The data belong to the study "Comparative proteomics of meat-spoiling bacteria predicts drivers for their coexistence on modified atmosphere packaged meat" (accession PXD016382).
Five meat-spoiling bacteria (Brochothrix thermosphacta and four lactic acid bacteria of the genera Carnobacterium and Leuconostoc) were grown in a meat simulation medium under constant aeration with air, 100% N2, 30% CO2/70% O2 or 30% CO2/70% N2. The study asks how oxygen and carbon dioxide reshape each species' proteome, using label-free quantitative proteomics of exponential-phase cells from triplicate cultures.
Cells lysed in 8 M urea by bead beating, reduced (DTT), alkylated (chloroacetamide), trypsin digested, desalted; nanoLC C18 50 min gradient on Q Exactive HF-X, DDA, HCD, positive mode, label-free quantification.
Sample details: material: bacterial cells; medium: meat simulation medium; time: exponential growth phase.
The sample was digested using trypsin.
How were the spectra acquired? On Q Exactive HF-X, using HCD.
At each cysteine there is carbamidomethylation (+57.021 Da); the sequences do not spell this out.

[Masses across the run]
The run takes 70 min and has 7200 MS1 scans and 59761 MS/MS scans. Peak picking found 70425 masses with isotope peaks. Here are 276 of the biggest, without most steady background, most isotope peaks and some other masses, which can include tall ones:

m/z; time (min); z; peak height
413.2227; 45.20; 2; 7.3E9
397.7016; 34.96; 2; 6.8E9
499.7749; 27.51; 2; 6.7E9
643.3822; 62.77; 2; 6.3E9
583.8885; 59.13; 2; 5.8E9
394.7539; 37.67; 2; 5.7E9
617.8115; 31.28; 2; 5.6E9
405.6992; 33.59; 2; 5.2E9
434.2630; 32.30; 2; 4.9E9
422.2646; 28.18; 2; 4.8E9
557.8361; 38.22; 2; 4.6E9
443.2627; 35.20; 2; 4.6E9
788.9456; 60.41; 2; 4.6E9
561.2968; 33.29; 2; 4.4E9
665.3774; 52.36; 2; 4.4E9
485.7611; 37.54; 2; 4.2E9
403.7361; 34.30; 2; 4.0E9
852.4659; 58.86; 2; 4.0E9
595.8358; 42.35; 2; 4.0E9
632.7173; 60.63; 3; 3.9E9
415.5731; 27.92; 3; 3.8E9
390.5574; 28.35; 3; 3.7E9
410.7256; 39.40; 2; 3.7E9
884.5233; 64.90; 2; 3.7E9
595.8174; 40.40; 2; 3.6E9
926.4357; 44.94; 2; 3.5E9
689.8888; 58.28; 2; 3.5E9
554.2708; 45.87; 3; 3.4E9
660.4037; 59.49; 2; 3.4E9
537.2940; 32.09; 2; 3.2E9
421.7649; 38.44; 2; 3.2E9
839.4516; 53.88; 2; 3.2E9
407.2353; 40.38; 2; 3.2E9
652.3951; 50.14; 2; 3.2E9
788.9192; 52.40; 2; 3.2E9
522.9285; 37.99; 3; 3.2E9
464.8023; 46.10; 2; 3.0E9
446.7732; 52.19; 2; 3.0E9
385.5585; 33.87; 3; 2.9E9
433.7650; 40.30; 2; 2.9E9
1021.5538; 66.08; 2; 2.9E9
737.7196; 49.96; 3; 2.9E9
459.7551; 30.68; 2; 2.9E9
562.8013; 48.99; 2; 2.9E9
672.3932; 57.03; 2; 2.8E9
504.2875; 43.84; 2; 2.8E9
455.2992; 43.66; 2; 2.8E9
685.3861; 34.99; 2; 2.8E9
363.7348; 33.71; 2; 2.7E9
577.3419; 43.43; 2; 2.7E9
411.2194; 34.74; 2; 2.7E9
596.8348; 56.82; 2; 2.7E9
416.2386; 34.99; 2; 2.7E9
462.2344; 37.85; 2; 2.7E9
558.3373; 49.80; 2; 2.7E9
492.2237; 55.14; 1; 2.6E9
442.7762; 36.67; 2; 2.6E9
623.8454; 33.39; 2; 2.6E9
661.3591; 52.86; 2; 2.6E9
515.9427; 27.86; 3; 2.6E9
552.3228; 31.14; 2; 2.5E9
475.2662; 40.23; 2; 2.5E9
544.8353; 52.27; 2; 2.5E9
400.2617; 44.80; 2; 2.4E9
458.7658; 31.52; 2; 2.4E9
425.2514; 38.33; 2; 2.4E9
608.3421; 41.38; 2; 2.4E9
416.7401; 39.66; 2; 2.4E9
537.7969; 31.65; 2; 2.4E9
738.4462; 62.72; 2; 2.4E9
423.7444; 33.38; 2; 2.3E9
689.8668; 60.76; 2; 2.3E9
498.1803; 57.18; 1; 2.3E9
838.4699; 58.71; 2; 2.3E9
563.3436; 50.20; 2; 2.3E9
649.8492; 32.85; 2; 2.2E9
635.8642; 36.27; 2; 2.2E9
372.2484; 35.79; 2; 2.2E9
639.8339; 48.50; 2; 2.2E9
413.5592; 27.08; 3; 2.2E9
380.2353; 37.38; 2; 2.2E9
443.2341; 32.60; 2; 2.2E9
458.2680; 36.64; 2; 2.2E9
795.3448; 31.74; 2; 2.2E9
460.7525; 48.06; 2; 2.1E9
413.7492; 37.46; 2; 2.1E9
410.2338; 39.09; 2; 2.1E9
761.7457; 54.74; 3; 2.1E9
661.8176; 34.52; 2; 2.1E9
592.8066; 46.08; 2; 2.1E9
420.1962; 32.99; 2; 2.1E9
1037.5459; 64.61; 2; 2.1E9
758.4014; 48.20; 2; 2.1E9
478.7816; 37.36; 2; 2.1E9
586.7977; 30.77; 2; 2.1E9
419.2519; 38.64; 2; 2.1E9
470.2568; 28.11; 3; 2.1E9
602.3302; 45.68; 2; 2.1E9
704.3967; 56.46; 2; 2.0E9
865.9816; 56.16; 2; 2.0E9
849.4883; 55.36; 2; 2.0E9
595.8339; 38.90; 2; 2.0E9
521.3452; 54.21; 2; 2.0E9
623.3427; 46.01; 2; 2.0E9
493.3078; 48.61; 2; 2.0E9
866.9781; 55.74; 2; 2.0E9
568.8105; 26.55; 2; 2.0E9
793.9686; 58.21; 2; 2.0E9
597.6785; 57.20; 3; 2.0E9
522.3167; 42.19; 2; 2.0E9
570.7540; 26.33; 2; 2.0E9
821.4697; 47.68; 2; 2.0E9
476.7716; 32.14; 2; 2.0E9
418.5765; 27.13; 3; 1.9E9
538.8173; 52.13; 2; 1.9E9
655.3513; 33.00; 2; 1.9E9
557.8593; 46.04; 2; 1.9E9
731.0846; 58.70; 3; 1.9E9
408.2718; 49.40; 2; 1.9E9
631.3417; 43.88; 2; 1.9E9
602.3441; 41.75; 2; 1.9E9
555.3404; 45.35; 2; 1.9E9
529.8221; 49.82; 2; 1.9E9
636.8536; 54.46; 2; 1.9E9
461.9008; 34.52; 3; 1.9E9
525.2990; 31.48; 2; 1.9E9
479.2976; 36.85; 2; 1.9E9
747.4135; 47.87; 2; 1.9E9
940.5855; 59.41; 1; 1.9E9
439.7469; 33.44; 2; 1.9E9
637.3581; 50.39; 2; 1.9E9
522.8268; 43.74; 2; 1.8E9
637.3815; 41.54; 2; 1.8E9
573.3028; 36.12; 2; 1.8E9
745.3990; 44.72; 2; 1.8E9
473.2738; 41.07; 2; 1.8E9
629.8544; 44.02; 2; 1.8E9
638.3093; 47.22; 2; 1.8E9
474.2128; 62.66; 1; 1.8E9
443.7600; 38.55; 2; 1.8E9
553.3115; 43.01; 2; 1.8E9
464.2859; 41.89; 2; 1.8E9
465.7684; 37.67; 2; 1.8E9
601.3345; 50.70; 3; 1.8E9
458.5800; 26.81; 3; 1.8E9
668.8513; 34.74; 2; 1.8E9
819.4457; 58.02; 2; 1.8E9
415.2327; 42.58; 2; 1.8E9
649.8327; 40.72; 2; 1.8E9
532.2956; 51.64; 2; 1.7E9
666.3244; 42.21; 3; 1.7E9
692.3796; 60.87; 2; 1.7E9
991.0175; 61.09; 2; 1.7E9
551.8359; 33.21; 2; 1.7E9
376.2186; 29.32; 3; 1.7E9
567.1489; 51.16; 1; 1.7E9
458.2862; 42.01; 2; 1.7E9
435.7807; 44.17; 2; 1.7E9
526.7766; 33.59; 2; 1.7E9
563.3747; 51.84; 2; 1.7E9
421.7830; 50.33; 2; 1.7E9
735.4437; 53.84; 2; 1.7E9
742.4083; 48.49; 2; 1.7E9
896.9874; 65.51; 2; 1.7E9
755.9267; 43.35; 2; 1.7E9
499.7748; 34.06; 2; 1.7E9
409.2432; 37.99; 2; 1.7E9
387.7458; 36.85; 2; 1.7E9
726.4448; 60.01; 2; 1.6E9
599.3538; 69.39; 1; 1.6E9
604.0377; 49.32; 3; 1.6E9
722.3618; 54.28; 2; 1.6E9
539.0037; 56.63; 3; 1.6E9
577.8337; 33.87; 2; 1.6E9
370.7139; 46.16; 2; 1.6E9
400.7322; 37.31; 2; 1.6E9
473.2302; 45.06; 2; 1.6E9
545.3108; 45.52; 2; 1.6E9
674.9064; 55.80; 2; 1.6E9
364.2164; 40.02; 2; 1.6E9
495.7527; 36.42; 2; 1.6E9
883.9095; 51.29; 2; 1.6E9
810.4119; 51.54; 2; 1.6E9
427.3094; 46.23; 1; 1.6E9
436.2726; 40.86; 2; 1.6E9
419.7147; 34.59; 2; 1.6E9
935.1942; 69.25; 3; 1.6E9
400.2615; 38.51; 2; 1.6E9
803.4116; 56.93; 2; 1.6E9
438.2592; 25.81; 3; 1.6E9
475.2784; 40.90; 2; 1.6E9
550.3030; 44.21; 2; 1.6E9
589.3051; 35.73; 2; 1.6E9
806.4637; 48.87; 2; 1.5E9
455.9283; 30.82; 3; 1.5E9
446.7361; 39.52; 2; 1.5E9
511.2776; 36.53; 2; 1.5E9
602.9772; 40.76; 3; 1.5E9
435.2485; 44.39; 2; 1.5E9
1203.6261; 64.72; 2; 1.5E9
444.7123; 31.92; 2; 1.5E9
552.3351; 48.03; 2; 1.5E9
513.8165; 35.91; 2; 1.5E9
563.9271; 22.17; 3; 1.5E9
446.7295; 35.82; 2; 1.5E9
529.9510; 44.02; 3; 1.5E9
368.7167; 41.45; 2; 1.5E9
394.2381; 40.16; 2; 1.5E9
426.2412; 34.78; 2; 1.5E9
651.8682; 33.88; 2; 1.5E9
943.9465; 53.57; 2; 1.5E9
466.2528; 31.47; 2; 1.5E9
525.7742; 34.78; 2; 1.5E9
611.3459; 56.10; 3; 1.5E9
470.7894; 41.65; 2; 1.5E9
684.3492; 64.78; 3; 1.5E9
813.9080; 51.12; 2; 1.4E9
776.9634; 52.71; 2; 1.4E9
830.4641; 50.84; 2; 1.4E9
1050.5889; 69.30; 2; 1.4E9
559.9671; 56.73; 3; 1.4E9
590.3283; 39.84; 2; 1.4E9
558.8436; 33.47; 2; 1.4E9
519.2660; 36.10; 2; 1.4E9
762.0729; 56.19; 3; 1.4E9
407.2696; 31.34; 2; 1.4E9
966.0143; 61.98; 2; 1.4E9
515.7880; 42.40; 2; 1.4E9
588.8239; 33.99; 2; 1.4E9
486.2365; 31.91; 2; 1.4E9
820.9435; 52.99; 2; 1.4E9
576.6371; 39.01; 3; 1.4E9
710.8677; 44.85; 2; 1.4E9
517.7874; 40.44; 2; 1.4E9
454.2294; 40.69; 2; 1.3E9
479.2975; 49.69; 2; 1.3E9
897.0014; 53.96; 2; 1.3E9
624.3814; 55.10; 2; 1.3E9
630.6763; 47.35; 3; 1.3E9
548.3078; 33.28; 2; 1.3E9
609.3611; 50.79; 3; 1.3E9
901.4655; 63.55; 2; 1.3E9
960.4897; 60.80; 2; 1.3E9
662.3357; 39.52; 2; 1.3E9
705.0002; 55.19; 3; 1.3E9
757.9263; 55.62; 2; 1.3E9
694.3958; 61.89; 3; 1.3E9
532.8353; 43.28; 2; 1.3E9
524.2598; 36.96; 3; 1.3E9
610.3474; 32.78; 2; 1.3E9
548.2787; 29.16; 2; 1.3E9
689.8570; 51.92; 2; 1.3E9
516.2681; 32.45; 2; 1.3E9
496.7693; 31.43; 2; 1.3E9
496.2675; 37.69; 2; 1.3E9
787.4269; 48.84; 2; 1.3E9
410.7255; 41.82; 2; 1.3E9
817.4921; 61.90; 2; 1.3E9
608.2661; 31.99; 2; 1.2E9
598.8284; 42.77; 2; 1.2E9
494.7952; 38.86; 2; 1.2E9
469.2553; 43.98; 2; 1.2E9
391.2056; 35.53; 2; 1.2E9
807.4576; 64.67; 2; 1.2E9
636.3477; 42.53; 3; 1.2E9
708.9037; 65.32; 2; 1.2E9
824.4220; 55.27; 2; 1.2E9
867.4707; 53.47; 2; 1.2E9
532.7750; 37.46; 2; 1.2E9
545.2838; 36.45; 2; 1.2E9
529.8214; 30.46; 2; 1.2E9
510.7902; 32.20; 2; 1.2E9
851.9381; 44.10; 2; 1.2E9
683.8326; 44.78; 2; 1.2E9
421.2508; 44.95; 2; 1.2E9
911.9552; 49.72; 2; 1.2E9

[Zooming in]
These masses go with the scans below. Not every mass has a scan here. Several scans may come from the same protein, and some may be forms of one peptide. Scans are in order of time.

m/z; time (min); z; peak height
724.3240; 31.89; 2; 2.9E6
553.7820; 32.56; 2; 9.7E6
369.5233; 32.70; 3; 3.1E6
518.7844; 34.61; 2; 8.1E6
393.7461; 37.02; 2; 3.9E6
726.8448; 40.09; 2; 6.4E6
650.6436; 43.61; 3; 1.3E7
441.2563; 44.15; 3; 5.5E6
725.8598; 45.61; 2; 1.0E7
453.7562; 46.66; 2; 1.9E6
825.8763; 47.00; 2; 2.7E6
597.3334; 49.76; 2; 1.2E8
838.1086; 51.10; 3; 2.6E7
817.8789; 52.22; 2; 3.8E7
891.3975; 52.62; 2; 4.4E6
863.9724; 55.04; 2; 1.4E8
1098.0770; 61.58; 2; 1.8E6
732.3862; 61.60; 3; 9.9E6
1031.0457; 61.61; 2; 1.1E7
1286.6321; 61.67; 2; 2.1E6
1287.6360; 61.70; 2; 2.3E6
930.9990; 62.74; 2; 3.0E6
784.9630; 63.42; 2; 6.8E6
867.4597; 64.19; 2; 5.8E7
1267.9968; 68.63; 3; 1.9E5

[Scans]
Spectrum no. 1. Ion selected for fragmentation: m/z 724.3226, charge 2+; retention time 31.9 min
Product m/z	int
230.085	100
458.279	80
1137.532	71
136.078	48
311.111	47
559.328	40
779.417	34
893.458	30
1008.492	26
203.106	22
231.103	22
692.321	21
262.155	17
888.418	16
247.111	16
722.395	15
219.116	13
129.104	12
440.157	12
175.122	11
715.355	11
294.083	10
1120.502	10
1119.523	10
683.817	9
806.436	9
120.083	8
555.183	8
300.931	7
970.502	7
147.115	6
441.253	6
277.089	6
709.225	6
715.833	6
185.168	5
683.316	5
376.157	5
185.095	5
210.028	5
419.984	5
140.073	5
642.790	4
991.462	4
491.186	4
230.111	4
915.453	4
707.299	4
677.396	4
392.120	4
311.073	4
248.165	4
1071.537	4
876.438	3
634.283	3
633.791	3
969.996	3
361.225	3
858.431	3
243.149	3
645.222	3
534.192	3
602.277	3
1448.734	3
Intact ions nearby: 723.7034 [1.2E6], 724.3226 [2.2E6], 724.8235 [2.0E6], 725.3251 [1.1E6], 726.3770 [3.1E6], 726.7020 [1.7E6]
Peptide: YM[Oxidation]EDNGYTPVSR
Confidence in the match: secure, 99%
Source protein: Putative disulfide oxidoreductase YuzD (BTBSAS_220036, A0A2X0S6Z3)
Fragment assignments:
m/z 136.08: Y immonium
m/z 175.12: y1
m/z 247.11: b2-CH4SO
m/z 262.16: y2
m/z 277.09: M[Oxidation]E internal
m/z 311.11: b2
m/z 361.23: y3
m/z 376.16: b3-CH4SO
m/z 392.12: M[Oxidation]ED internal
m/z 440.16: b3
m/z 441.25: y4-NH3
m/z 458.28: y4
m/z 491.19: b4-CH4SO
m/z 555.18: b4
m/z 559.33: y5
m/z 633.79: y11-H2O++
m/z 642.79: y11++
m/z 692.32: precursor-CH4SO++
m/z 709.23: b6-NH3
m/z 722.40: y6
m/z 779.42: y7
m/z 876.44: y8-NH3
m/z 893.46: y8
m/z 991.46: y9-NH3
m/z 1008.49: y9
m/z 1119.52: y10-H2O
m/z 1120.50: y10-NH3
m/z 1137.53: y10

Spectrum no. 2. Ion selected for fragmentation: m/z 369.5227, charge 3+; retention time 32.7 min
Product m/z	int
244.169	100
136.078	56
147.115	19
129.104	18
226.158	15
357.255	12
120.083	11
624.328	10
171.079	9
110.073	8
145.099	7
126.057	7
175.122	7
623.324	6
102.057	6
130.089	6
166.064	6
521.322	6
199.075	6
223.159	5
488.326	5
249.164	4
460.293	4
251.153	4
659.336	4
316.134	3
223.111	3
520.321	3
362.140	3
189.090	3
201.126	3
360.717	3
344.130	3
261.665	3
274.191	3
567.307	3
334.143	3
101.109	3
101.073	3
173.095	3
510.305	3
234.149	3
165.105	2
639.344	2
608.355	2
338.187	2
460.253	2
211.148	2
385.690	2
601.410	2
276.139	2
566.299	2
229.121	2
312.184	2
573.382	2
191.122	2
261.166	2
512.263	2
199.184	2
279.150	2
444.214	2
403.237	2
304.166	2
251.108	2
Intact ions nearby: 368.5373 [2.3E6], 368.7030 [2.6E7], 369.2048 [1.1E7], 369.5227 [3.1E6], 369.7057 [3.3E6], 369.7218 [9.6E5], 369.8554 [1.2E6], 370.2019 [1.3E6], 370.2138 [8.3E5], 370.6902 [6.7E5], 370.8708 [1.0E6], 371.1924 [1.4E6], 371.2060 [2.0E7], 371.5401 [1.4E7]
Peptide: TAFQFGNHGK
Confidence in the match: probable, 90%
Source protein: Low specificity L-threonine aldolase (CNY62_08480, A0A1D2LWJ5)
Fragment assignments:
m/z 110.07: H immonium
m/z 120.08: F immonium
m/z 130.09: y1-NH3
m/z 145.10: a2
m/z 147.12: y1
m/z 173.10: b2
m/z 385.69: y7-NH3++
m/z 512.26: y5
m/z 659.34: y6

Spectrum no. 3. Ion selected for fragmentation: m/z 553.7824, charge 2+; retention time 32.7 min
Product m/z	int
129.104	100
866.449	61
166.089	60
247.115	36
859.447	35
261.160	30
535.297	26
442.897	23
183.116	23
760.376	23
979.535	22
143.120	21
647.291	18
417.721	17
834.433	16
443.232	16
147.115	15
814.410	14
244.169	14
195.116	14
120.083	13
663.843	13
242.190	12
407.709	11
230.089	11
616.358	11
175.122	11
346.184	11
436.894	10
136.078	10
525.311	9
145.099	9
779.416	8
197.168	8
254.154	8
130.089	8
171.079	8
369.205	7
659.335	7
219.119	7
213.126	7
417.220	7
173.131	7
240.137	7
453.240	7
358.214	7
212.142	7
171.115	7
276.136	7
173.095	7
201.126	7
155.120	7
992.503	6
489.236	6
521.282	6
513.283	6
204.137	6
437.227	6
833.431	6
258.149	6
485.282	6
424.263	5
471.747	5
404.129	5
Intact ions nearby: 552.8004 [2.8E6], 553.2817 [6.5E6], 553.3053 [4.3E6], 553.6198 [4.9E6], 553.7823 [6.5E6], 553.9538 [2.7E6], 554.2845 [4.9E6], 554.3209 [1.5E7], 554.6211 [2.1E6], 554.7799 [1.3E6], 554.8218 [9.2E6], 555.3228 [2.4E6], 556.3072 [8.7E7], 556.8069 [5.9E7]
Peptide: VM[Oxidation]VICENPK with an M+1 precursor
Confidence in the match: probable, 90%
Source protein: Large ribosomal subunit protein bL36 (rpmJ, A0A1D2KUT8)
Fragment assignments:
m/z 129.10: y1-H2O
m/z 130.09: y1-NH3
m/z 147.12: y1
m/z 183.12: b2-CH4SO
m/z 219.12: a2
m/z 244.17: y2
m/z 247.12: b2
m/z 346.18: b3
m/z 358.21: y3
m/z 521.28: precursor-CH4SO++
m/z 647.29: y5
m/z 760.38: y6
m/z 859.45: y7

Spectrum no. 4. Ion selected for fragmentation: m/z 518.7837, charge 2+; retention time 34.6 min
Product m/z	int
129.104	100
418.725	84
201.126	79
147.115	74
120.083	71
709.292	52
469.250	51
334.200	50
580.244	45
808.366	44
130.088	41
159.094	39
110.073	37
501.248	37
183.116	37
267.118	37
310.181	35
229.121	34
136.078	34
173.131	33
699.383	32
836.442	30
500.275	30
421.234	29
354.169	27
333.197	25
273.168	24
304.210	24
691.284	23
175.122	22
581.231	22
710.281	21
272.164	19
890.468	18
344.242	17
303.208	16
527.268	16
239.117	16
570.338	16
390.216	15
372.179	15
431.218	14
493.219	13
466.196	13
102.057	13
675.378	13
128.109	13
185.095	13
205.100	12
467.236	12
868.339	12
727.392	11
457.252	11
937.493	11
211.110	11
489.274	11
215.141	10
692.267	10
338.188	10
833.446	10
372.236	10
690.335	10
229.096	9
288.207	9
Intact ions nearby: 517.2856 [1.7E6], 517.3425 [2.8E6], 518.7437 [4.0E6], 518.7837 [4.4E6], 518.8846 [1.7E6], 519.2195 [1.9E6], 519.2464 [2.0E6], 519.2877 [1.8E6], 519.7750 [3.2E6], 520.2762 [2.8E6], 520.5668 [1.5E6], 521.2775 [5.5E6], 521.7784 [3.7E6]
Peptide: VTHELFYK
Confidence in the match: secure, 99%
Source protein: DNA-binding response regulator (CNY62_10000, A0A1D2LZ62)
Fragment assignments:
m/z 102.06: E immonium
m/z 110.07: H immonium
m/z 120.08: F immonium
m/z 129.10: y1-H2O
m/z 130.09: y1-NH3
m/z 136.08: Y immonium
m/z 147.12: y1
m/z 173.13: a2
m/z 183.12: b2-H2O
m/z 201.13: b2
m/z 310.18: y2
m/z 338.19: b3
m/z 418.73: y6++
m/z 457.25: y3
m/z 467.24: b4
m/z 469.25: y7++
m/z 527.27: HELF internal
m/z 570.34: y4
m/z 699.38: y5
m/z 727.39: b6
m/z 836.44: y6
m/z 937.49: y7
Another precursor seems to contribute: FGGTSVGDVAK, 2+, precursor 519.28. Ions: b2 205.10, y5 489.27, y7 675.38, y9 833.45, y10 890.47

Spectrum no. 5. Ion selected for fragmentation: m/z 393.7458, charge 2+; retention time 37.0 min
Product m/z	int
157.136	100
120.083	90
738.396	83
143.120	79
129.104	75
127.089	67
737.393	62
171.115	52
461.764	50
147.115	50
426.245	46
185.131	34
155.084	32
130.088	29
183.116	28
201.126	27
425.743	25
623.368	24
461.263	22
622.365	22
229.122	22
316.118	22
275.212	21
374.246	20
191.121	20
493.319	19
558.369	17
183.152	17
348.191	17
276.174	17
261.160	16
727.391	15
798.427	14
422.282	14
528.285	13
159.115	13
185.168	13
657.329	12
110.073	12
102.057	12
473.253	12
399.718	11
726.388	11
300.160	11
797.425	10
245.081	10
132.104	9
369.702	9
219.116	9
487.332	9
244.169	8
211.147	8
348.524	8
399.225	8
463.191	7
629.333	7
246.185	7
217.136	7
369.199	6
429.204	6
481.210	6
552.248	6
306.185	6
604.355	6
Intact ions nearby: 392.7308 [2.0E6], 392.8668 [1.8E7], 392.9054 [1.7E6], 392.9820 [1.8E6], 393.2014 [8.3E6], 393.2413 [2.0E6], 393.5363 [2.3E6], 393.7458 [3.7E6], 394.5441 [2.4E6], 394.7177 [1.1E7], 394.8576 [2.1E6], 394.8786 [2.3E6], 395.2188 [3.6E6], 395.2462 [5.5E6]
Peptide: EVALLNK
Confidence in the match: secure, 98%
Source protein: Low specificity L-threonine aldolase (CNY62_08480, A0A1D2LWJ5)
Fragment assignments:
m/z 102.06: a1
m/z 129.10: y1-H2O
m/z 130.09: y1-NH3
m/z 147.12: y1
m/z 201.13: a2
m/z 229.12: b2
m/z 244.17: y4++
m/z 261.16: y2
m/z 300.16: b3
m/z 374.25: y3
m/z 487.33: y4
m/z 558.37: y5
m/z 622.37: b6-H2O

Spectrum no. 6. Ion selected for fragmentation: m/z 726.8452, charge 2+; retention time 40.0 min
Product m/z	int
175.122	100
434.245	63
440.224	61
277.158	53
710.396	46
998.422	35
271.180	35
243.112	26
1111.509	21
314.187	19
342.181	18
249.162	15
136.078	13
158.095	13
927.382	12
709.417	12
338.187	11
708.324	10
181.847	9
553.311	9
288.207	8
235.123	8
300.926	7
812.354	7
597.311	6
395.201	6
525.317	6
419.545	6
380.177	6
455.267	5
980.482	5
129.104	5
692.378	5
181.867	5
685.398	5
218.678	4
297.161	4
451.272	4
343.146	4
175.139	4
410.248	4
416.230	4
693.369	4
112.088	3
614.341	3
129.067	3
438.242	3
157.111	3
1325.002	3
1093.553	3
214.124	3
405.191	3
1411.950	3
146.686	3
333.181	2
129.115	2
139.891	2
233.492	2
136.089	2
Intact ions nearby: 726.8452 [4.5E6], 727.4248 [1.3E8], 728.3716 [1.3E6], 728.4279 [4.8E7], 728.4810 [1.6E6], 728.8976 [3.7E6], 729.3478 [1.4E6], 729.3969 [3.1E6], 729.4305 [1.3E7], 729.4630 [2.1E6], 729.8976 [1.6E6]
Peptide: AGNVIADTEEDYR
Confidence in the match: secure, 99%
Source protein: histidine kinase (BTBSAS_70073, A0A1D2LG12)
Fragment assignments:
m/z 112.09: R-NH3 immonium
m/z 129.07: b2
m/z 129.12: R immonium
m/z 136.08: Y immonium
m/z 157.11: y1-H2O
m/z 158.10: y1-NH3
m/z 175.12: y1
m/z 243.11: b3
m/z 314.19: a4
m/z 338.19: y2
m/z 342.18: b4
m/z 438.24: b5-NH3
m/z 455.27: b5
m/z 812.35: y6
m/z 927.38: y7
m/z 998.42: y8
m/z 1111.51: y9

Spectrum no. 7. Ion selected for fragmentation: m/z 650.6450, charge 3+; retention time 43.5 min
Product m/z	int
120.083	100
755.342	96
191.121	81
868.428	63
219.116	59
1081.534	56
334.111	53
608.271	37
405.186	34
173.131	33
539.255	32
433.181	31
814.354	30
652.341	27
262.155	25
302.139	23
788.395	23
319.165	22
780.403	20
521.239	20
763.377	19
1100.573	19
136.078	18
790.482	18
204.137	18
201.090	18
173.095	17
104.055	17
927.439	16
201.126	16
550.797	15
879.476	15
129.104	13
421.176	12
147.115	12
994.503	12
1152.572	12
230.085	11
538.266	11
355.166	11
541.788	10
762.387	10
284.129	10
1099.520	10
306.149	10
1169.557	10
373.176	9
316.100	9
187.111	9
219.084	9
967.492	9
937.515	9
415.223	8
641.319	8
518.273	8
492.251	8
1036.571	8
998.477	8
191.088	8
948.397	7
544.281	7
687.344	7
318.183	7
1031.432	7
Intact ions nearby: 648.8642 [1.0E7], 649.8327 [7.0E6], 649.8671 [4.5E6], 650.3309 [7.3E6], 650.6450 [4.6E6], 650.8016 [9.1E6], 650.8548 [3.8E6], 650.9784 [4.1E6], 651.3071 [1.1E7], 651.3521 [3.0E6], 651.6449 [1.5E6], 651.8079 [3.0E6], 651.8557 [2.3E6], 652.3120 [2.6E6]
Peptide: KEETEDTDTLTTEYFK
Confidence in the match: probable, 90%
Source protein: DNA-binding response regulator (CNY62_10000, A0A1D2LZ62)
Fragment assignments:
m/z 120.08: F immonium
m/z 136.08: Y immonium
m/z 147.12: y1
m/z 687.34: y5
m/z 788.40: y6
m/z 948.40: b8
m/z 1031.43: b9-H2O
m/z 1099.52: y9-H2O

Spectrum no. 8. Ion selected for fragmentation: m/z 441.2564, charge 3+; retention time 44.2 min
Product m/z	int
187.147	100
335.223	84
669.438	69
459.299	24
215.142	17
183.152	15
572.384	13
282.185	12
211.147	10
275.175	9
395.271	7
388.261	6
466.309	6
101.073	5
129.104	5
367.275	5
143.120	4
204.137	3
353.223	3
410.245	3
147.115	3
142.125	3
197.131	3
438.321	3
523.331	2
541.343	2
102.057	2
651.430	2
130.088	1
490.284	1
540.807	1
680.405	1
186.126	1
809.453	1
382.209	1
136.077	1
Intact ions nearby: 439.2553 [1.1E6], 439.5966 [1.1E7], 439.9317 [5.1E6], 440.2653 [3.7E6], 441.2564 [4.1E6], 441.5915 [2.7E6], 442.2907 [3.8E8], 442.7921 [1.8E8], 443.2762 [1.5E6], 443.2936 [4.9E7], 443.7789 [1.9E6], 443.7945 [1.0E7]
Peptide: QLTGLEELYKK
Confidence in the match: probable, 90%
Source protein: Glutathione peroxidase (gpo, A0A2X0QM73)
Fragment assignments:
m/z 101.07: a1
m/z 102.06: E immonium
m/z 129.10: y1-H2O
m/z 130.09: y1-NH3
m/z 136.08: Y immonium
m/z 147.12: y1
m/z 490.28: y8++
m/z 540.81: y9++
m/z 680.41: y5
m/z 809.45: y6

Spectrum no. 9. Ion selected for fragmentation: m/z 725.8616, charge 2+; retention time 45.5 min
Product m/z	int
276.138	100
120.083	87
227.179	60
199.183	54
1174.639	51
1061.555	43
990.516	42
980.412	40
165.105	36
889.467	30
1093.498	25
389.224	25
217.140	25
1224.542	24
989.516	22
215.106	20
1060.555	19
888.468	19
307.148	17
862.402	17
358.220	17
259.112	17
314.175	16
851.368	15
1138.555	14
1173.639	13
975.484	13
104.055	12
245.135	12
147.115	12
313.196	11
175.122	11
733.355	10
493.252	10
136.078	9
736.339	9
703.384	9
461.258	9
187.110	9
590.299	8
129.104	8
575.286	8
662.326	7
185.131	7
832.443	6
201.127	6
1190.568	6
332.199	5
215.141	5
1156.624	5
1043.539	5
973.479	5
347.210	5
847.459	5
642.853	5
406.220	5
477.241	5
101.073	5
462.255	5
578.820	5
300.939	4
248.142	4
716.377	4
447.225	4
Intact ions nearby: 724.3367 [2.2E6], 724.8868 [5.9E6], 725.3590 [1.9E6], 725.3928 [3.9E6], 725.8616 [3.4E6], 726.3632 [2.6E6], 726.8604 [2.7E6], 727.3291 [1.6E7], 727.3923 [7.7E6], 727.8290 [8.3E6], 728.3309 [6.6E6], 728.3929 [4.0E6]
Peptide: LLMIEDNESVCK
Confidence in the match: secure, 99%
Source protein: DNA-binding response regulator (CNY62_10000, A0A1D2LZ62)
Fragment assignments:
m/z 104.06: M immonium
m/z 129.10: y1-H2O
m/z 147.12: y1
m/z 199.18: a2
m/z 227.18: b2
m/z 307.15: y2
m/z 358.22: b3
m/z 406.22: y3
m/z 493.25: y4
m/z 736.34: y6
m/z 851.37: y7
m/z 980.41: y8
m/z 1093.50: y9
m/z 1224.54: y10

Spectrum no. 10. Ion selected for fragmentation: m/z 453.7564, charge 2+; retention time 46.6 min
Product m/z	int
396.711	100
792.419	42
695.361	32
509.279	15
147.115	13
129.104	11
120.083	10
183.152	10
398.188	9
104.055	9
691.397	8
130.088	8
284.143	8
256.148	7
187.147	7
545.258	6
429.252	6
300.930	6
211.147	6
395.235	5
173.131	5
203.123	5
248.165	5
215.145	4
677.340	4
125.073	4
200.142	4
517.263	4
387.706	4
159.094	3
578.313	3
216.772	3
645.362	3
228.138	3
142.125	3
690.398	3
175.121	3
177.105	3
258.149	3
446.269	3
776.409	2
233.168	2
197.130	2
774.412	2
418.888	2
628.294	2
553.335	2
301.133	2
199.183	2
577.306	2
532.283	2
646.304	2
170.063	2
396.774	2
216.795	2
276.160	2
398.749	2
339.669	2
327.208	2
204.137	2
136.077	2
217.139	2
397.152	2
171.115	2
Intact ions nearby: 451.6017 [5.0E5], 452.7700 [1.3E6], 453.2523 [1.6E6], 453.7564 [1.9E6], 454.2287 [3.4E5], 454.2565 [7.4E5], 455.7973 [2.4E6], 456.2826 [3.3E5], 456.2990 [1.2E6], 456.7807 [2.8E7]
Peptide: IPWNFTK with an M+1 precursor
Confidence in the match: secure, 99%
Source protein: Glutathione peroxidase (gpo, A0A2X0QM73)
Fragment assignments:
m/z 120.08: F immonium
m/z 129.10: y1-H2O
m/z 130.09: y1-NH3
m/z 147.12: y1
m/z 159.09: W immonium
m/z 183.15: a2
m/z 211.15: b2
m/z 248.17: y2
m/z 256.15: PW-CO internal
m/z 284.14: PW internal
m/z 301.13: WN internal
m/z 339.67: y5-NH3++
m/z 387.71: y6-H2O++
m/z 395.24: y3
m/z 396.71: y6++
m/z 398.19: PWN internal
m/z 509.28: y4
m/z 545.26: PWNF internal
m/z 646.30: PWNFT internal
m/z 695.36: y5
m/z 774.41: y6-H2O
m/z 792.42: y6

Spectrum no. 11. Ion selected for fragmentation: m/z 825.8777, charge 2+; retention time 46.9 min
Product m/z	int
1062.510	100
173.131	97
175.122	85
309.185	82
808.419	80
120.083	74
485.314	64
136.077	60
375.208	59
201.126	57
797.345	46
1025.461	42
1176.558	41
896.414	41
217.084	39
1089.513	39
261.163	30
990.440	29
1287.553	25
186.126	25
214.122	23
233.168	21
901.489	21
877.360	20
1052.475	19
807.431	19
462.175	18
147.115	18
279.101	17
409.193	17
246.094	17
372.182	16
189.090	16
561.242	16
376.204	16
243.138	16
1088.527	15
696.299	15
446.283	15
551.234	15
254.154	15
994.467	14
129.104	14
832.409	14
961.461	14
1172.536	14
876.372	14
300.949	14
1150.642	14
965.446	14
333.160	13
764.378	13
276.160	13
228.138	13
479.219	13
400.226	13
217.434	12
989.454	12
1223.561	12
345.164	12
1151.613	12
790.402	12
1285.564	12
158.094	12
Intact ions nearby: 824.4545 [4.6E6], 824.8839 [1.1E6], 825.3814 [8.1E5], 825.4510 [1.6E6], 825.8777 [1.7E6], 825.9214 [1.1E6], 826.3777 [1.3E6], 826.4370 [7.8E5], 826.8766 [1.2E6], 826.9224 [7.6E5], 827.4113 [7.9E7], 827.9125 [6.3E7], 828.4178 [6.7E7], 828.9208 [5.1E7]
Peptide: SIYDFEVTEM[Oxidation]SGEK
Confidence in the match: secure, 99%
Source protein: Glutathione peroxidase (gpo, A0A2X0QM73)
Fragment assignments:
m/z 120.08: F immonium
m/z 129.10: y1-H2O
m/z 136.08: Y immonium
m/z 147.12: y1
m/z 173.13: a2
m/z 201.13: b2
m/z 276.16: y2
m/z 479.22: b4
m/z 696.30: y6
m/z 797.35: y7
m/z 896.41: y8
m/z 961.46: y9-CH4SO
m/z 1025.46: y9
m/z 1172.54: y10
m/z 1223.56: y11-CH4SO
m/z 1287.55: y11
Another precursor seems to contribute: SEMNVVIYCYNEK, 2+, precursor 824.88. Ions: b2 217.08, b4 462.18, b5 561.24, y6 876.37, y7 989.45, y8 1088.53

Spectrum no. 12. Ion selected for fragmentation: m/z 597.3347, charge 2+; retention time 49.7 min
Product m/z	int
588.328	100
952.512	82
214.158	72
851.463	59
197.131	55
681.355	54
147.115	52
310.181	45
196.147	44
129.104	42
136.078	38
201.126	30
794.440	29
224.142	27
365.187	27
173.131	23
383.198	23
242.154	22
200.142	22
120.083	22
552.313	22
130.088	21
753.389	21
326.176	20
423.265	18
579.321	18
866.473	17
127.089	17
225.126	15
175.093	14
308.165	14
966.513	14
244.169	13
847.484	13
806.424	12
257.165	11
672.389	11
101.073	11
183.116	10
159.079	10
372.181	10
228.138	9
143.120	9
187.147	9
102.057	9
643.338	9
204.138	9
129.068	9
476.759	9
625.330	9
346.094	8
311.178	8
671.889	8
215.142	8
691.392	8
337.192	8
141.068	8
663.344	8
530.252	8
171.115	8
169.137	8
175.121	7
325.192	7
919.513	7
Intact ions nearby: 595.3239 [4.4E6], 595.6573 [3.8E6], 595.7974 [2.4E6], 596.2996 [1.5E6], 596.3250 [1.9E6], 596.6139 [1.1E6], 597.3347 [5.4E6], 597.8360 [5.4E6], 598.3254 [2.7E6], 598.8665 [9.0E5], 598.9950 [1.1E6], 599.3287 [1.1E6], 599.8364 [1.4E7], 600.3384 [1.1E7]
Against scan 8, the neutral mass is about 128.09 Da lighter. Shared peaks include scan 8's y1. Shifted by that mass, divided by the ion's charge: that scan's y5 to 552.31 (y4 here), y6 to 681.36 (y5 here), y9++ to 476.76 (y8++ here).
Peptide: QLTGLEELYK
Confidence in the match: secure, 99%
Source protein: Glutathione peroxidase (gpo, A0A2X0QM73)
Fragment assignments:
m/z 101.07: a1
m/z 102.06: E immonium
m/z 129.10: y1-H2O
m/z 130.09: y1-NH3
m/z 136.08: Y immonium
m/z 141.07: TG-H2O internal
m/z 143.12: GL-CO internal
m/z 147.12: y1
m/z 159.08: TG internal
m/z 171.12: GL internal
m/z 187.15: LT-CO internal
m/z 197.13: LT-H2O internal
m/z 214.16: a2
m/z 215.14: LT internal
m/z 224.14: b2-H2O
m/z 225.13: b2-NH3
m/z 242.15: b2
m/z 310.18: y2
m/z 325.19: b3-H2O
m/z 326.18: b3-NH3
m/z 372.18: LEE internal
m/z 383.20: b4-NH3
m/z 423.27: y3
m/z 476.76: y8++
m/z 552.31: y4
m/z 588.33: precursor-H2O++
m/z 625.33: b6-NH3
m/z 663.34: y5-H2O
m/z 681.36: y5
m/z 753.39: b7-H2O
m/z 794.44: y6
m/z 851.46: y7
m/z 866.47: b8-H2O
m/z 952.51: y8

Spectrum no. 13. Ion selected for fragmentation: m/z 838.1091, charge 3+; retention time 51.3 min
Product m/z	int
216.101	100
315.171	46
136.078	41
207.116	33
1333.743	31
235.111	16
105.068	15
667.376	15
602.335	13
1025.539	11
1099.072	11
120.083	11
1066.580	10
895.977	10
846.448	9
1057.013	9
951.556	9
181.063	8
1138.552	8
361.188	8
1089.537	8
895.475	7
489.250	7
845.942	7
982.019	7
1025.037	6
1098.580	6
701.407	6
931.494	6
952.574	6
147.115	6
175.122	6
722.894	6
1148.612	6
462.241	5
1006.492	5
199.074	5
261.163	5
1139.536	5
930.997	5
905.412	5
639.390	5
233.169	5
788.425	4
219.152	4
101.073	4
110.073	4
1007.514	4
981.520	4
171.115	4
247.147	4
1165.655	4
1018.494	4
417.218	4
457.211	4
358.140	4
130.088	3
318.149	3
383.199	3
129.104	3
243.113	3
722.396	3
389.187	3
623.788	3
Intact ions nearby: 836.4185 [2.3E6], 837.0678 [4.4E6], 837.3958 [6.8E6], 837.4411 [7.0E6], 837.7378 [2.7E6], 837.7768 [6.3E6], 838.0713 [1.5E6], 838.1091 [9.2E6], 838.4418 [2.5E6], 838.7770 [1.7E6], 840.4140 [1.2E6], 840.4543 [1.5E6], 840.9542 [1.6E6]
Peptide: not identified

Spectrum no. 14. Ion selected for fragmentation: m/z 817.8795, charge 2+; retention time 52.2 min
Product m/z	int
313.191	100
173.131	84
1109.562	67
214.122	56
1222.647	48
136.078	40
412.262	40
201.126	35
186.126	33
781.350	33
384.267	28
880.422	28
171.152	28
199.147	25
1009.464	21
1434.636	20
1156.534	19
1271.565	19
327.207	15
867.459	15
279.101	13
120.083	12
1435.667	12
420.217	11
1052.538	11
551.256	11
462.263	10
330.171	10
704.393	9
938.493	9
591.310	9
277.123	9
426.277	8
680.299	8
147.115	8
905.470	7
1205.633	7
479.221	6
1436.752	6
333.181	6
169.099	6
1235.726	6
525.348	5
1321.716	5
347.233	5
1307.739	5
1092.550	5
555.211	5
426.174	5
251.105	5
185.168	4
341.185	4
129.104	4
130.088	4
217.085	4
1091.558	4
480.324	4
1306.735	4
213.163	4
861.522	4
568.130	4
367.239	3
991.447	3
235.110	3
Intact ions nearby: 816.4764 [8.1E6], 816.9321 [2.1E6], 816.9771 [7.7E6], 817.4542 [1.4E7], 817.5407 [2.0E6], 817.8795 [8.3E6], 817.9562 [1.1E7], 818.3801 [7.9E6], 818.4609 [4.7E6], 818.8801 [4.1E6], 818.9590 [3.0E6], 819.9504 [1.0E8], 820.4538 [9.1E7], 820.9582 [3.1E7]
Relative to scan 11, the neutral mass is about 16.00 Da lighter. The peaks in common include that scan's b2, b4 and y1. Moved by the same mass: scan 11's y6 to 680.30, y7 to 781.35, y8 to 880.42, y9 to 1009.46, y10 to 1156.53.
Peptide: SIYDFEVTEMSGEK
Confidence in the match: secure, 99%
Source protein: Glutathione peroxidase (gpo, A0A2X0QM73)
Fragment assignments:
m/z 120.08: F immonium
m/z 129.10: y1-H2O
m/z 130.09: y1-NH3
m/z 136.08: Y immonium
m/z 147.12: y1
m/z 173.13: a2
m/z 201.13: b2
m/z 330.17: EVT internal
m/z 333.18: y3
m/z 420.22: y4
m/z 426.17: YDF internal
m/z 479.22: b4
m/z 551.26: y5
m/z 680.30: y6
m/z 781.35: y7
m/z 880.42: y8
m/z 991.45: y9-H2O
m/z 1009.46: y9
m/z 1156.53: y10
m/z 1271.57: y11
m/z 1434.64: y12
Another precursor seems to contribute: VVNVIGNAYLEDTVK, 2+, precursor 817.46. Ions: b2 199.15, b3 313.19, y3 347.23, b4 412.26, y4 462.26, b5 525.35, y5 591.31, y6 704.39, y7 867.46, y8 938.49, y9 1052.54, y10 1109.56, y11 1222.65, y12 1321.72

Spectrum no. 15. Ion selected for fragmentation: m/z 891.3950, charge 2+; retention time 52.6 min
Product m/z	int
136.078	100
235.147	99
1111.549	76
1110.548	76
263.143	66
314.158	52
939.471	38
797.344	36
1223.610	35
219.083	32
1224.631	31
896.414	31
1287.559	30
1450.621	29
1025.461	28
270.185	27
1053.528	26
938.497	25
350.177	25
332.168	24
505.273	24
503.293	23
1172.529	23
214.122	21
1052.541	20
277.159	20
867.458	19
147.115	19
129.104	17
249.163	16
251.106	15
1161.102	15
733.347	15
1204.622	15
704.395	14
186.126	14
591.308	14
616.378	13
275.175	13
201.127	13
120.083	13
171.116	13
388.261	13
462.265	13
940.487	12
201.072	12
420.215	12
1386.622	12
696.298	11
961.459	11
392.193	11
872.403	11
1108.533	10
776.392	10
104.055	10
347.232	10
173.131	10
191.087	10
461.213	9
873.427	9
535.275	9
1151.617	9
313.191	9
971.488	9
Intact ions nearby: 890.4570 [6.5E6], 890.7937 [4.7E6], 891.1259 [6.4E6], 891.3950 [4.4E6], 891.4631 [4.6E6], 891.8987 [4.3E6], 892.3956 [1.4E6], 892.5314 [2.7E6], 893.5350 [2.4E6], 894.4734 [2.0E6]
Compared with scan 11, the neutral mass is about 131.03 Da heavier. The peaks in common include that scan's y1, y6, y7, y8, y9, y10 and y11. Moved by the same mass: scan 11's b2 to 332.17 (b3 here).
Peptide: MSIYDFEVTEM[Oxidation]SGEK
Confidence in the match: secure, 99%
Source protein: Glutathione peroxidase (gpo, A0A2X0QM73)
Fragment assignments:
m/z 104.06: M immonium
m/z 120.08: F immonium
m/z 129.10: y1-H2O
m/z 136.08: Y immonium
m/z 147.12: y1
m/z 191.09: a2
m/z 201.07: b2-H2O
m/z 219.08: b2
m/z 314.16: b3-H2O
m/z 332.17: b3
m/z 420.22: y4
m/z 696.30: y6
m/z 733.35: y7-CH4SO
m/z 797.34: y7
m/z 896.41: y8
m/z 961.46: y9-CH4SO
m/z 1025.46: y9
m/z 1108.53: y10-CH4SO
m/z 1172.53: y10
m/z 1287.56: y11
m/z 1386.62: y12-CH4SO
m/z 1450.62: y12
Another precursor seems to contribute: GLVVDM[Oxidation]VIYSGEGADIK, 2+, precursor 891.47. Ions: b2 171.12, b3 270.19, y5 503.29, y8 776.39, y10 1052.54, y11 1151.62

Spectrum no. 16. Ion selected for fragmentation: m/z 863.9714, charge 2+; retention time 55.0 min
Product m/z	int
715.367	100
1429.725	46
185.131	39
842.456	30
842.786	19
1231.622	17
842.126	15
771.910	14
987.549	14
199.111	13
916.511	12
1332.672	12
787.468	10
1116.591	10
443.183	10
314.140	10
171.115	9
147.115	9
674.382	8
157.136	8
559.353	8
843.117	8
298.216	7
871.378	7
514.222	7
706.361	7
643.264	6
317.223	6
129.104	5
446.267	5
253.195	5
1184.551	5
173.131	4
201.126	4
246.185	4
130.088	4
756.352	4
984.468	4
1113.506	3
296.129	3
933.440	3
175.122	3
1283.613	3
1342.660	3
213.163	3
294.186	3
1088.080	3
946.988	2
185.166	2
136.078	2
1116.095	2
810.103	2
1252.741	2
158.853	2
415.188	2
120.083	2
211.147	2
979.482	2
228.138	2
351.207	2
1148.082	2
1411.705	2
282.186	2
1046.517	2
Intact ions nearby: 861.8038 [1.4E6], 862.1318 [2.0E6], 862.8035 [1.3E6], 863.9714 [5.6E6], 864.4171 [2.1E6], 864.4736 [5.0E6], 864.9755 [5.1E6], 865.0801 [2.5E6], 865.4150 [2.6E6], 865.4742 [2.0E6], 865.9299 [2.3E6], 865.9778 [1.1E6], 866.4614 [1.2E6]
Peptide: LAIPTDEAELDIEAVK
Confidence in the match: secure, 99%
Source protein: Lin0512 family protein (CNY62_10595, A0A1D2LSB8)
Fragment assignments:
m/z 129.10: y1-H2O
m/z 130.09: y1-NH3
m/z 147.12: y1
m/z 157.14: a2
m/z 171.12: AV internal
m/z 185.13: b2
m/z 199.11: PT internal
m/z 211.15: IP internal
m/z 246.19: y2
m/z 282.19: AIP internal
m/z 296.13: PTD-H2O internal
m/z 298.22: b3
m/z 314.14: PTD internal
m/z 317.22: y3
m/z 443.18: PTDE internal
m/z 446.27: y4
m/z 514.22: PTDEA internal
m/z 559.35: y5
m/z 643.26: PTDEAE internal
m/z 674.38: y6
m/z 706.36: y13-H2O++
m/z 715.37: y13++
m/z 771.91: y14++
m/z 787.47: y7
m/z 916.51: y8
m/z 987.55: y9
m/z 1116.59: y10
m/z 1231.62: y11
m/z 1332.67: y12
m/z 1411.71: y13-H2O
m/z 1429.73: y13

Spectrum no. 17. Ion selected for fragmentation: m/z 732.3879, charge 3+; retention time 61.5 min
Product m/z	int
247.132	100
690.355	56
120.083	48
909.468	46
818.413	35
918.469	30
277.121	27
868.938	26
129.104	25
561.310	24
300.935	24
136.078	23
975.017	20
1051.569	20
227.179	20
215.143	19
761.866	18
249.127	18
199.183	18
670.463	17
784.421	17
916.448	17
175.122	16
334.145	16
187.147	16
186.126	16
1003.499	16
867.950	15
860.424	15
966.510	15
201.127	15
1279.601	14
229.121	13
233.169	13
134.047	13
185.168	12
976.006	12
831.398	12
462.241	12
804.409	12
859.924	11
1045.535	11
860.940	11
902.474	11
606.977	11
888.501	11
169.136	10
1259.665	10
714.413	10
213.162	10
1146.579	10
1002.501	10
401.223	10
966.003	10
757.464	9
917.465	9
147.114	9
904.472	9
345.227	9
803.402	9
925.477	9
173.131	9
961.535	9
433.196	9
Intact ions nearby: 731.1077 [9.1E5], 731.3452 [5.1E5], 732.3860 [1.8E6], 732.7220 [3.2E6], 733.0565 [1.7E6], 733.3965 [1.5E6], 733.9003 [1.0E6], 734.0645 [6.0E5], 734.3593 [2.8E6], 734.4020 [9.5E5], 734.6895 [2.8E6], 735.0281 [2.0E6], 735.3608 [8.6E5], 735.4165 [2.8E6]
Peptide: FEGKVEPESFEKDIVTLLD
Confidence in the match: secure, 99%
Source protein: Glutathione peroxidase (gpo, A0A2X0QM73)
Fragment assignments:
m/z 120.08: F immonium
m/z 134.05: y1
m/z 173.13: VT-CO internal
m/z 185.17: IV-CO internal
m/z 186.13: GK internal
m/z 187.15: TL-CO internal
m/z 199.18: LL-CO internal
m/z 201.13: VT internal
m/z 213.16: IV internal
m/z 215.14: TL internal
m/z 227.18: LL internal
m/z 229.12: y2-H2O
m/z 247.13: y2
m/z 249.13: a2
m/z 277.12: b2
m/z 334.15: b3
m/z 462.24: b4
m/z 561.31: b5
m/z 690.36: b6
m/z 761.87: b13++
m/z 818.41: b14++
m/z 867.95: b15++
m/z 909.47: b16-H2O++
m/z 916.45: b8
m/z 918.47: b16++
m/z 966.00: b17-H2O++
m/z 966.51: b17-H2O++ iso1
m/z 975.02: b17++
m/z 1279.60: b11

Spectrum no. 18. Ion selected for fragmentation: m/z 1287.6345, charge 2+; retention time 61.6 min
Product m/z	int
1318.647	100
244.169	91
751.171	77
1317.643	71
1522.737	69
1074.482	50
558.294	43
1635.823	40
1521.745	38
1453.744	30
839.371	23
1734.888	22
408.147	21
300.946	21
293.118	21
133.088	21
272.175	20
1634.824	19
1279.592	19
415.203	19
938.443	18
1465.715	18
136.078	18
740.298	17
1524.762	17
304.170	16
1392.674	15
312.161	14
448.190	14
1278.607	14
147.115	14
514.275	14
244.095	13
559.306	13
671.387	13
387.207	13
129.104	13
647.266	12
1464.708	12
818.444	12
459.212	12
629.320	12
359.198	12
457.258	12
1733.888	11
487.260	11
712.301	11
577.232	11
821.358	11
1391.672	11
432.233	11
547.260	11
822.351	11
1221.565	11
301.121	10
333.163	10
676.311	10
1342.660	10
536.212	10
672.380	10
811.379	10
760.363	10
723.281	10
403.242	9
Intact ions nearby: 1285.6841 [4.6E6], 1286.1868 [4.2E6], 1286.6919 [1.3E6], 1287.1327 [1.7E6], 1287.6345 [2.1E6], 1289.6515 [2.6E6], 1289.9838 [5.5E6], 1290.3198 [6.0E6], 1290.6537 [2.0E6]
Peptide: YEDQGFVVLGFPCNQFLAQDPK with an M+2 precursor
Confidence in the match: secure, 98%
Source protein: Glutathione peroxidase (gpo, A0A2X0QM73)
Fragment assignments:
m/z 129.10: y1-H2O
m/z 136.08: Y immonium
m/z 147.12: y1
m/z 244.17: y2
m/z 293.12: b2
m/z 301.12: DQG internal
m/z 304.17: GFV internal
m/z 333.16: QGF internal
m/z 359.20: y3
m/z 403.24: GFVV internal
m/z 408.15: b3
m/z 432.23: QGFV internal
m/z 448.19: DQGF internal
m/z 487.26: y4
m/z 536.21: b4
m/z 558.29: y5
m/z 647.27: PCNQF internal
m/z 671.39: y6
m/z 712.30: a6
m/z 723.28: b6-NH3
m/z 740.30: b6
m/z 811.38: a7
m/z 818.44: y7
m/z 821.36: b7-H2O
m/z 822.35: b7-NH3
m/z 839.37: b7
m/z 938.44: b8
m/z 1317.64: y11
m/z 1318.65: y11 iso1
m/z 1464.71: y12
m/z 1465.72: y12 iso1
m/z 1521.75: y13
m/z 1522.74: y13 iso1
m/z 1634.82: y14
m/z 1635.82: y14 iso1
m/z 1733.89: y15
m/z 1734.89: y15 iso1

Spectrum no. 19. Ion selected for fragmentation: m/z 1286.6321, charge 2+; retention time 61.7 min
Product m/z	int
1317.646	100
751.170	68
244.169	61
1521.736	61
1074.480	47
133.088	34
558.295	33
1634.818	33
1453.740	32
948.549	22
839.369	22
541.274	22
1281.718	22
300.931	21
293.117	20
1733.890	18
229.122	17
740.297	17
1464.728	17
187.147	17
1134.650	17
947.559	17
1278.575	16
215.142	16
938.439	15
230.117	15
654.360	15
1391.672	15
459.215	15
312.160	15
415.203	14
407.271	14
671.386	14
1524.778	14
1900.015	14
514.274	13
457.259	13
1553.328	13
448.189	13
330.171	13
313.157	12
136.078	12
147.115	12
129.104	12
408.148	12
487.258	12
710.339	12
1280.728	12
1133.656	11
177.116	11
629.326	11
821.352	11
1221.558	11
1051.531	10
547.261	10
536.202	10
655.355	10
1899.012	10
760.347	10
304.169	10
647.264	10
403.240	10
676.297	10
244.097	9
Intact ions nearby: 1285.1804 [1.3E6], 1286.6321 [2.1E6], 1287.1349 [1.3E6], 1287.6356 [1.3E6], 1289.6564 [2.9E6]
Peptide: YEDQGFVVLGFPCNQFLAQDPK
Confidence in the match: secure, 99%
Source protein: Glutathione peroxidase (gpo, A0A2X0QM73)
Fragment assignments:
m/z 129.10: y1-H2O
m/z 136.08: Y immonium
m/z 147.12: y1
m/z 244.17: y2
m/z 293.12: b2
m/z 304.17: GFV internal
m/z 403.24: GFVV internal
m/z 408.15: b3
m/z 448.19: DQGF internal
m/z 487.26: y4
m/z 536.20: b4
m/z 541.27: y5-NH3
m/z 558.30: y5
m/z 654.36: y6-NH3
m/z 671.39: y6
m/z 740.30: b6
m/z 821.35: b7-H2O
m/z 839.37: b7
m/z 938.44: b8
m/z 1051.53: b9
m/z 1317.65: y11
m/z 1464.73: y12
m/z 1521.74: y13
m/z 1634.82: y14
m/z 1733.89: y15

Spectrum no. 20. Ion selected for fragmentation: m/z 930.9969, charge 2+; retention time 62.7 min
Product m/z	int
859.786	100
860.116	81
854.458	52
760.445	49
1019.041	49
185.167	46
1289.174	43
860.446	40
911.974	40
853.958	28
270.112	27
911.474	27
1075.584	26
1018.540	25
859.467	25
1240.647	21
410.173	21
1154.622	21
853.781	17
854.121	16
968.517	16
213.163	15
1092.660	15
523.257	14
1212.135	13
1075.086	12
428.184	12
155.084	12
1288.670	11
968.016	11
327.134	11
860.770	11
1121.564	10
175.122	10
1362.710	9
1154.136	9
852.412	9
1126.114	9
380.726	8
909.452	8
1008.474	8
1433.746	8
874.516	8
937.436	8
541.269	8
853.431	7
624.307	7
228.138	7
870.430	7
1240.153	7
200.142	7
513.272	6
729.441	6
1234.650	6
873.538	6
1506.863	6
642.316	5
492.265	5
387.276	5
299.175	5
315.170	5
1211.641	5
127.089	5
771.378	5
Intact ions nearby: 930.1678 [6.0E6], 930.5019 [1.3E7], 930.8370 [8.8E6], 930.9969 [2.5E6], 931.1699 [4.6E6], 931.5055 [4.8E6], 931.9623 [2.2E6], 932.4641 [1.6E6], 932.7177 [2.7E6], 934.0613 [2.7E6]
Peptide: GIGSIAGAILAGDQDFIDK
Confidence in the match: probable, 90%
Source protein: Low specificity L-threonine aldolase (CNY62_08480, A0A1D2LWJ5)
Fragment assignments:
m/z 200.14: a3
m/z 228.14: b3
m/z 315.17: b4
m/z 937.44: y8
m/z 1008.47: y9
m/z 1121.56: y10
m/z 1234.65: y11
m/z 1288.67: y12-NH3
m/z 1362.71: y13
m/z 1433.75: y14

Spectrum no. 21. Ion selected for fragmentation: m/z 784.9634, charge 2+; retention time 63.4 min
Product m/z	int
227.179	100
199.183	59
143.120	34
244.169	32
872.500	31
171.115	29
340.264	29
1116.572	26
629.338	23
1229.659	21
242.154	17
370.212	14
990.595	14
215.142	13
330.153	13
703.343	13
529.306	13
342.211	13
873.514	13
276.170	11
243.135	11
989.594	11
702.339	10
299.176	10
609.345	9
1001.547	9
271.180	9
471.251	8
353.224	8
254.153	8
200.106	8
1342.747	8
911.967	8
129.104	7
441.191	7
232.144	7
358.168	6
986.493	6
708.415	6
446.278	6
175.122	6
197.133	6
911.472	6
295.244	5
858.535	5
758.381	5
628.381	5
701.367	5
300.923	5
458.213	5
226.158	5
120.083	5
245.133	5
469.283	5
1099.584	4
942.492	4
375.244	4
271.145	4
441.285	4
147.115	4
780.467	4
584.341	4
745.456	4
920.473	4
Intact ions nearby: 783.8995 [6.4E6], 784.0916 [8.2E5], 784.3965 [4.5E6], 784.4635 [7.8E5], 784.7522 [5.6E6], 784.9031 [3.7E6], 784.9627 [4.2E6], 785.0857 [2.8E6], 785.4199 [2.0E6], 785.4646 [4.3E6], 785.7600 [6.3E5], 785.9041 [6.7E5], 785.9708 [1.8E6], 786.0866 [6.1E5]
Peptide: LLILDEPFVGLDPK
Confidence in the match: secure, 99%
Source protein: Putative ABC transporter ATP-binding protein (BTBSAS_20182, A0A2X0S6F4)
Fragment assignments:
m/z 120.08: F immonium
m/z 129.10: y1-H2O
m/z 143.12: GL-CO internal
m/z 147.12: y1
m/z 171.12: GL internal
m/z 199.18: a2
m/z 226.16: y2-H2O
m/z 227.18: b2
m/z 244.17: y2
m/z 245.13: PF internal
m/z 340.26: b3
m/z 358.17: LDE internal
m/z 471.25: ILDE internal
m/z 529.31: y5
m/z 628.38: y6
m/z 629.34: PFVGLD internal
m/z 872.50: y8
m/z 1001.55: y9
m/z 1116.57: y10
m/z 1229.66: y11
m/z 1342.75: y12

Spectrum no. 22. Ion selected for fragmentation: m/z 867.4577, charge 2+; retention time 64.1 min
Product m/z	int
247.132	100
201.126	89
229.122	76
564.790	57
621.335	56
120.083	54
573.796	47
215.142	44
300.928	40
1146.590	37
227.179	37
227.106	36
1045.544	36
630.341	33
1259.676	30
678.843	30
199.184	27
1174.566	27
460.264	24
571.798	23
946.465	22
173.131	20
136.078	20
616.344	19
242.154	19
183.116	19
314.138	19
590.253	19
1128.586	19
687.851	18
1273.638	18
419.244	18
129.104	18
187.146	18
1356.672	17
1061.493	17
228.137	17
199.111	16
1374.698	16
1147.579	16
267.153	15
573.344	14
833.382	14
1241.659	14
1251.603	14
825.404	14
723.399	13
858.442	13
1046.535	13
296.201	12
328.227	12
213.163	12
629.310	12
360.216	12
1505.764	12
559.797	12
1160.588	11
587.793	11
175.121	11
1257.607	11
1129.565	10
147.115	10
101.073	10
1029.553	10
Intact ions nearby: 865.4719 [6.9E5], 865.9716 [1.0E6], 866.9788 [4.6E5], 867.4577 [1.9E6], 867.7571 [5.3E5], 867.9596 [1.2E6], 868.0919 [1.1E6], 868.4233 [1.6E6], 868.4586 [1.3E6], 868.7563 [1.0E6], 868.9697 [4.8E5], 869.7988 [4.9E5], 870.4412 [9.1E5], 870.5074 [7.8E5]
Against scan 17, this peptide measures about 461.24 Da lighter. The peaks in common include that scan's y2. Moved by the same mass, divided by the ion's charge: that scan's b6 to 229.12 (b2 here), b14++ to 587.79 (b10++ here), b16++ to 687.85 (b12++ here).
Peptide: VEPESFEKDIVTLLD
Confidence in the match: secure, 98%
Source protein: Glutathione peroxidase (gpo, A0A2X0QM73)
Fragment assignments:
m/z 120.08: F immonium
m/z 201.13: a2
m/z 229.12: b2
m/z 247.13: y2
m/z 314.14: PES internal
m/z 328.23: TLL internal
m/z 360.22: y3
m/z 587.79: b10++
m/z 590.25: PESFE internal
m/z 678.84: b12-H2O++
m/z 687.85: b12++
m/z 946.47: b8
m/z 1061.49: b9
m/z 1273.64: b11
m/z 1374.70: b12

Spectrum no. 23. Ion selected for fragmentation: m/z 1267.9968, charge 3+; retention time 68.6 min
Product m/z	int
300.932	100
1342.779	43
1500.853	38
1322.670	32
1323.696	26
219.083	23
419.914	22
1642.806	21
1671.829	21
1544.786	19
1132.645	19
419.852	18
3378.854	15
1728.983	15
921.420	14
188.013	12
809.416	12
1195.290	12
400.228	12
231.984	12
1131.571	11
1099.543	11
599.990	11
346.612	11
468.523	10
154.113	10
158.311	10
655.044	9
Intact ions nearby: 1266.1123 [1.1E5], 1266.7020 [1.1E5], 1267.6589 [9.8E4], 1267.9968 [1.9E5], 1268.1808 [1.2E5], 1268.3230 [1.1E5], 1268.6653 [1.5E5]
Peptide: unknown

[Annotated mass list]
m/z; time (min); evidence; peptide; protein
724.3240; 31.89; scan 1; YM[Oxidation]EDNGYTPVSR; Putative disulfide oxidoreductase YuzD (A0A2X0S6Z3)
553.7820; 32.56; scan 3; VM[Oxidation]VICENPK with an M+1 precursor; rpmJ
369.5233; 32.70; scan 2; TAFQFGNHGK; Low specificity L-threonine aldolase (A0A1D2LWJ5)
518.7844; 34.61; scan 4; VTHELFYK; DNA-binding response regulator (A0A1D2LZ62)
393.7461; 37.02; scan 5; EVALLNK; Low specificity L-threonine aldolase (A0A1D2LWJ5)
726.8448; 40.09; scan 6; AGNVIADTEEDYR; histidine kinase (A0A1D2LG12)
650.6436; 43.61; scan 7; KEETEDTDTLTTEYFK; DNA-binding response regulator (A0A1D2LZ62)
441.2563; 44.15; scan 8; QLTGLEELYKK; gpo
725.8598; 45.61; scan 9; LLMIEDNESVCK; DNA-binding response regulator (A0A1D2LZ62)
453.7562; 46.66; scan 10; IPWNFTK with an M+1 precursor; gpo
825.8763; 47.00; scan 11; SIYDFEVTEM[Oxidation]SGEK; gpo
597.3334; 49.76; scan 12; QLTGLEELYK; gpo
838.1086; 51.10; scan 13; unknown; -
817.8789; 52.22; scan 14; SIYDFEVTEMSGEK; gpo
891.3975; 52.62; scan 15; MSIYDFEVTEM[Oxidation]SGEK; gpo
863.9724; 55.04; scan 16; LAIPTDEAELDIEAVK; Lin0512 family protein (A0A1D2LSB8)
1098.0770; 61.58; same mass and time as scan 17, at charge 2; FEGKVEPESFEKDIVTLLD; gpo
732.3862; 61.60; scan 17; FEGKVEPESFEKDIVTLLD; gpo
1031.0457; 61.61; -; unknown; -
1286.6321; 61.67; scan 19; YEDQGFVVLGFPCNQFLAQDPK; gpo
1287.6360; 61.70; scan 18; YEDQGFVVLGFPCNQFLAQDPK with an M+2 precursor; gpo
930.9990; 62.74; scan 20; GIGSIAGAILAGDQDFIDK; Low specificity L-threonine aldolase (A0A1D2LWJ5)
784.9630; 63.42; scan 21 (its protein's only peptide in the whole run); LLILDEPFVGLDPK; Putative ABC transporter ATP-binding protein (A0A2X0S6F4) (rests on one peptide)
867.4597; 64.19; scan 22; VEPESFEKDIVTLLD; gpo
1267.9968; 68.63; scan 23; unknown; -

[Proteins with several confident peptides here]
- Scans 2, 5 and 20: 3 peptides of Low specificity L-threonine aldolase (CNY62_08480, A0A1D2LWJ5). These scans cover residues 10-19, 21-27 and 206-224 of its 357 residues.
- Scans 4, 7 and 9: 3 peptides of DNA-binding response regulator (CNY62_10000, A0A1D2LZ62). These scans cover residues 3-14, 126-141 and 145-152 of its 232 residues.
- Scans 8, 10, 11, 12, 14, 15, 17, 18, 19 and 22: 8 peptides of Glutathione peroxidase (gpo, A0A2X0QM73). These scans cover residues 15-29, 54-86, 132-138 and 151-169 of its 169 residues.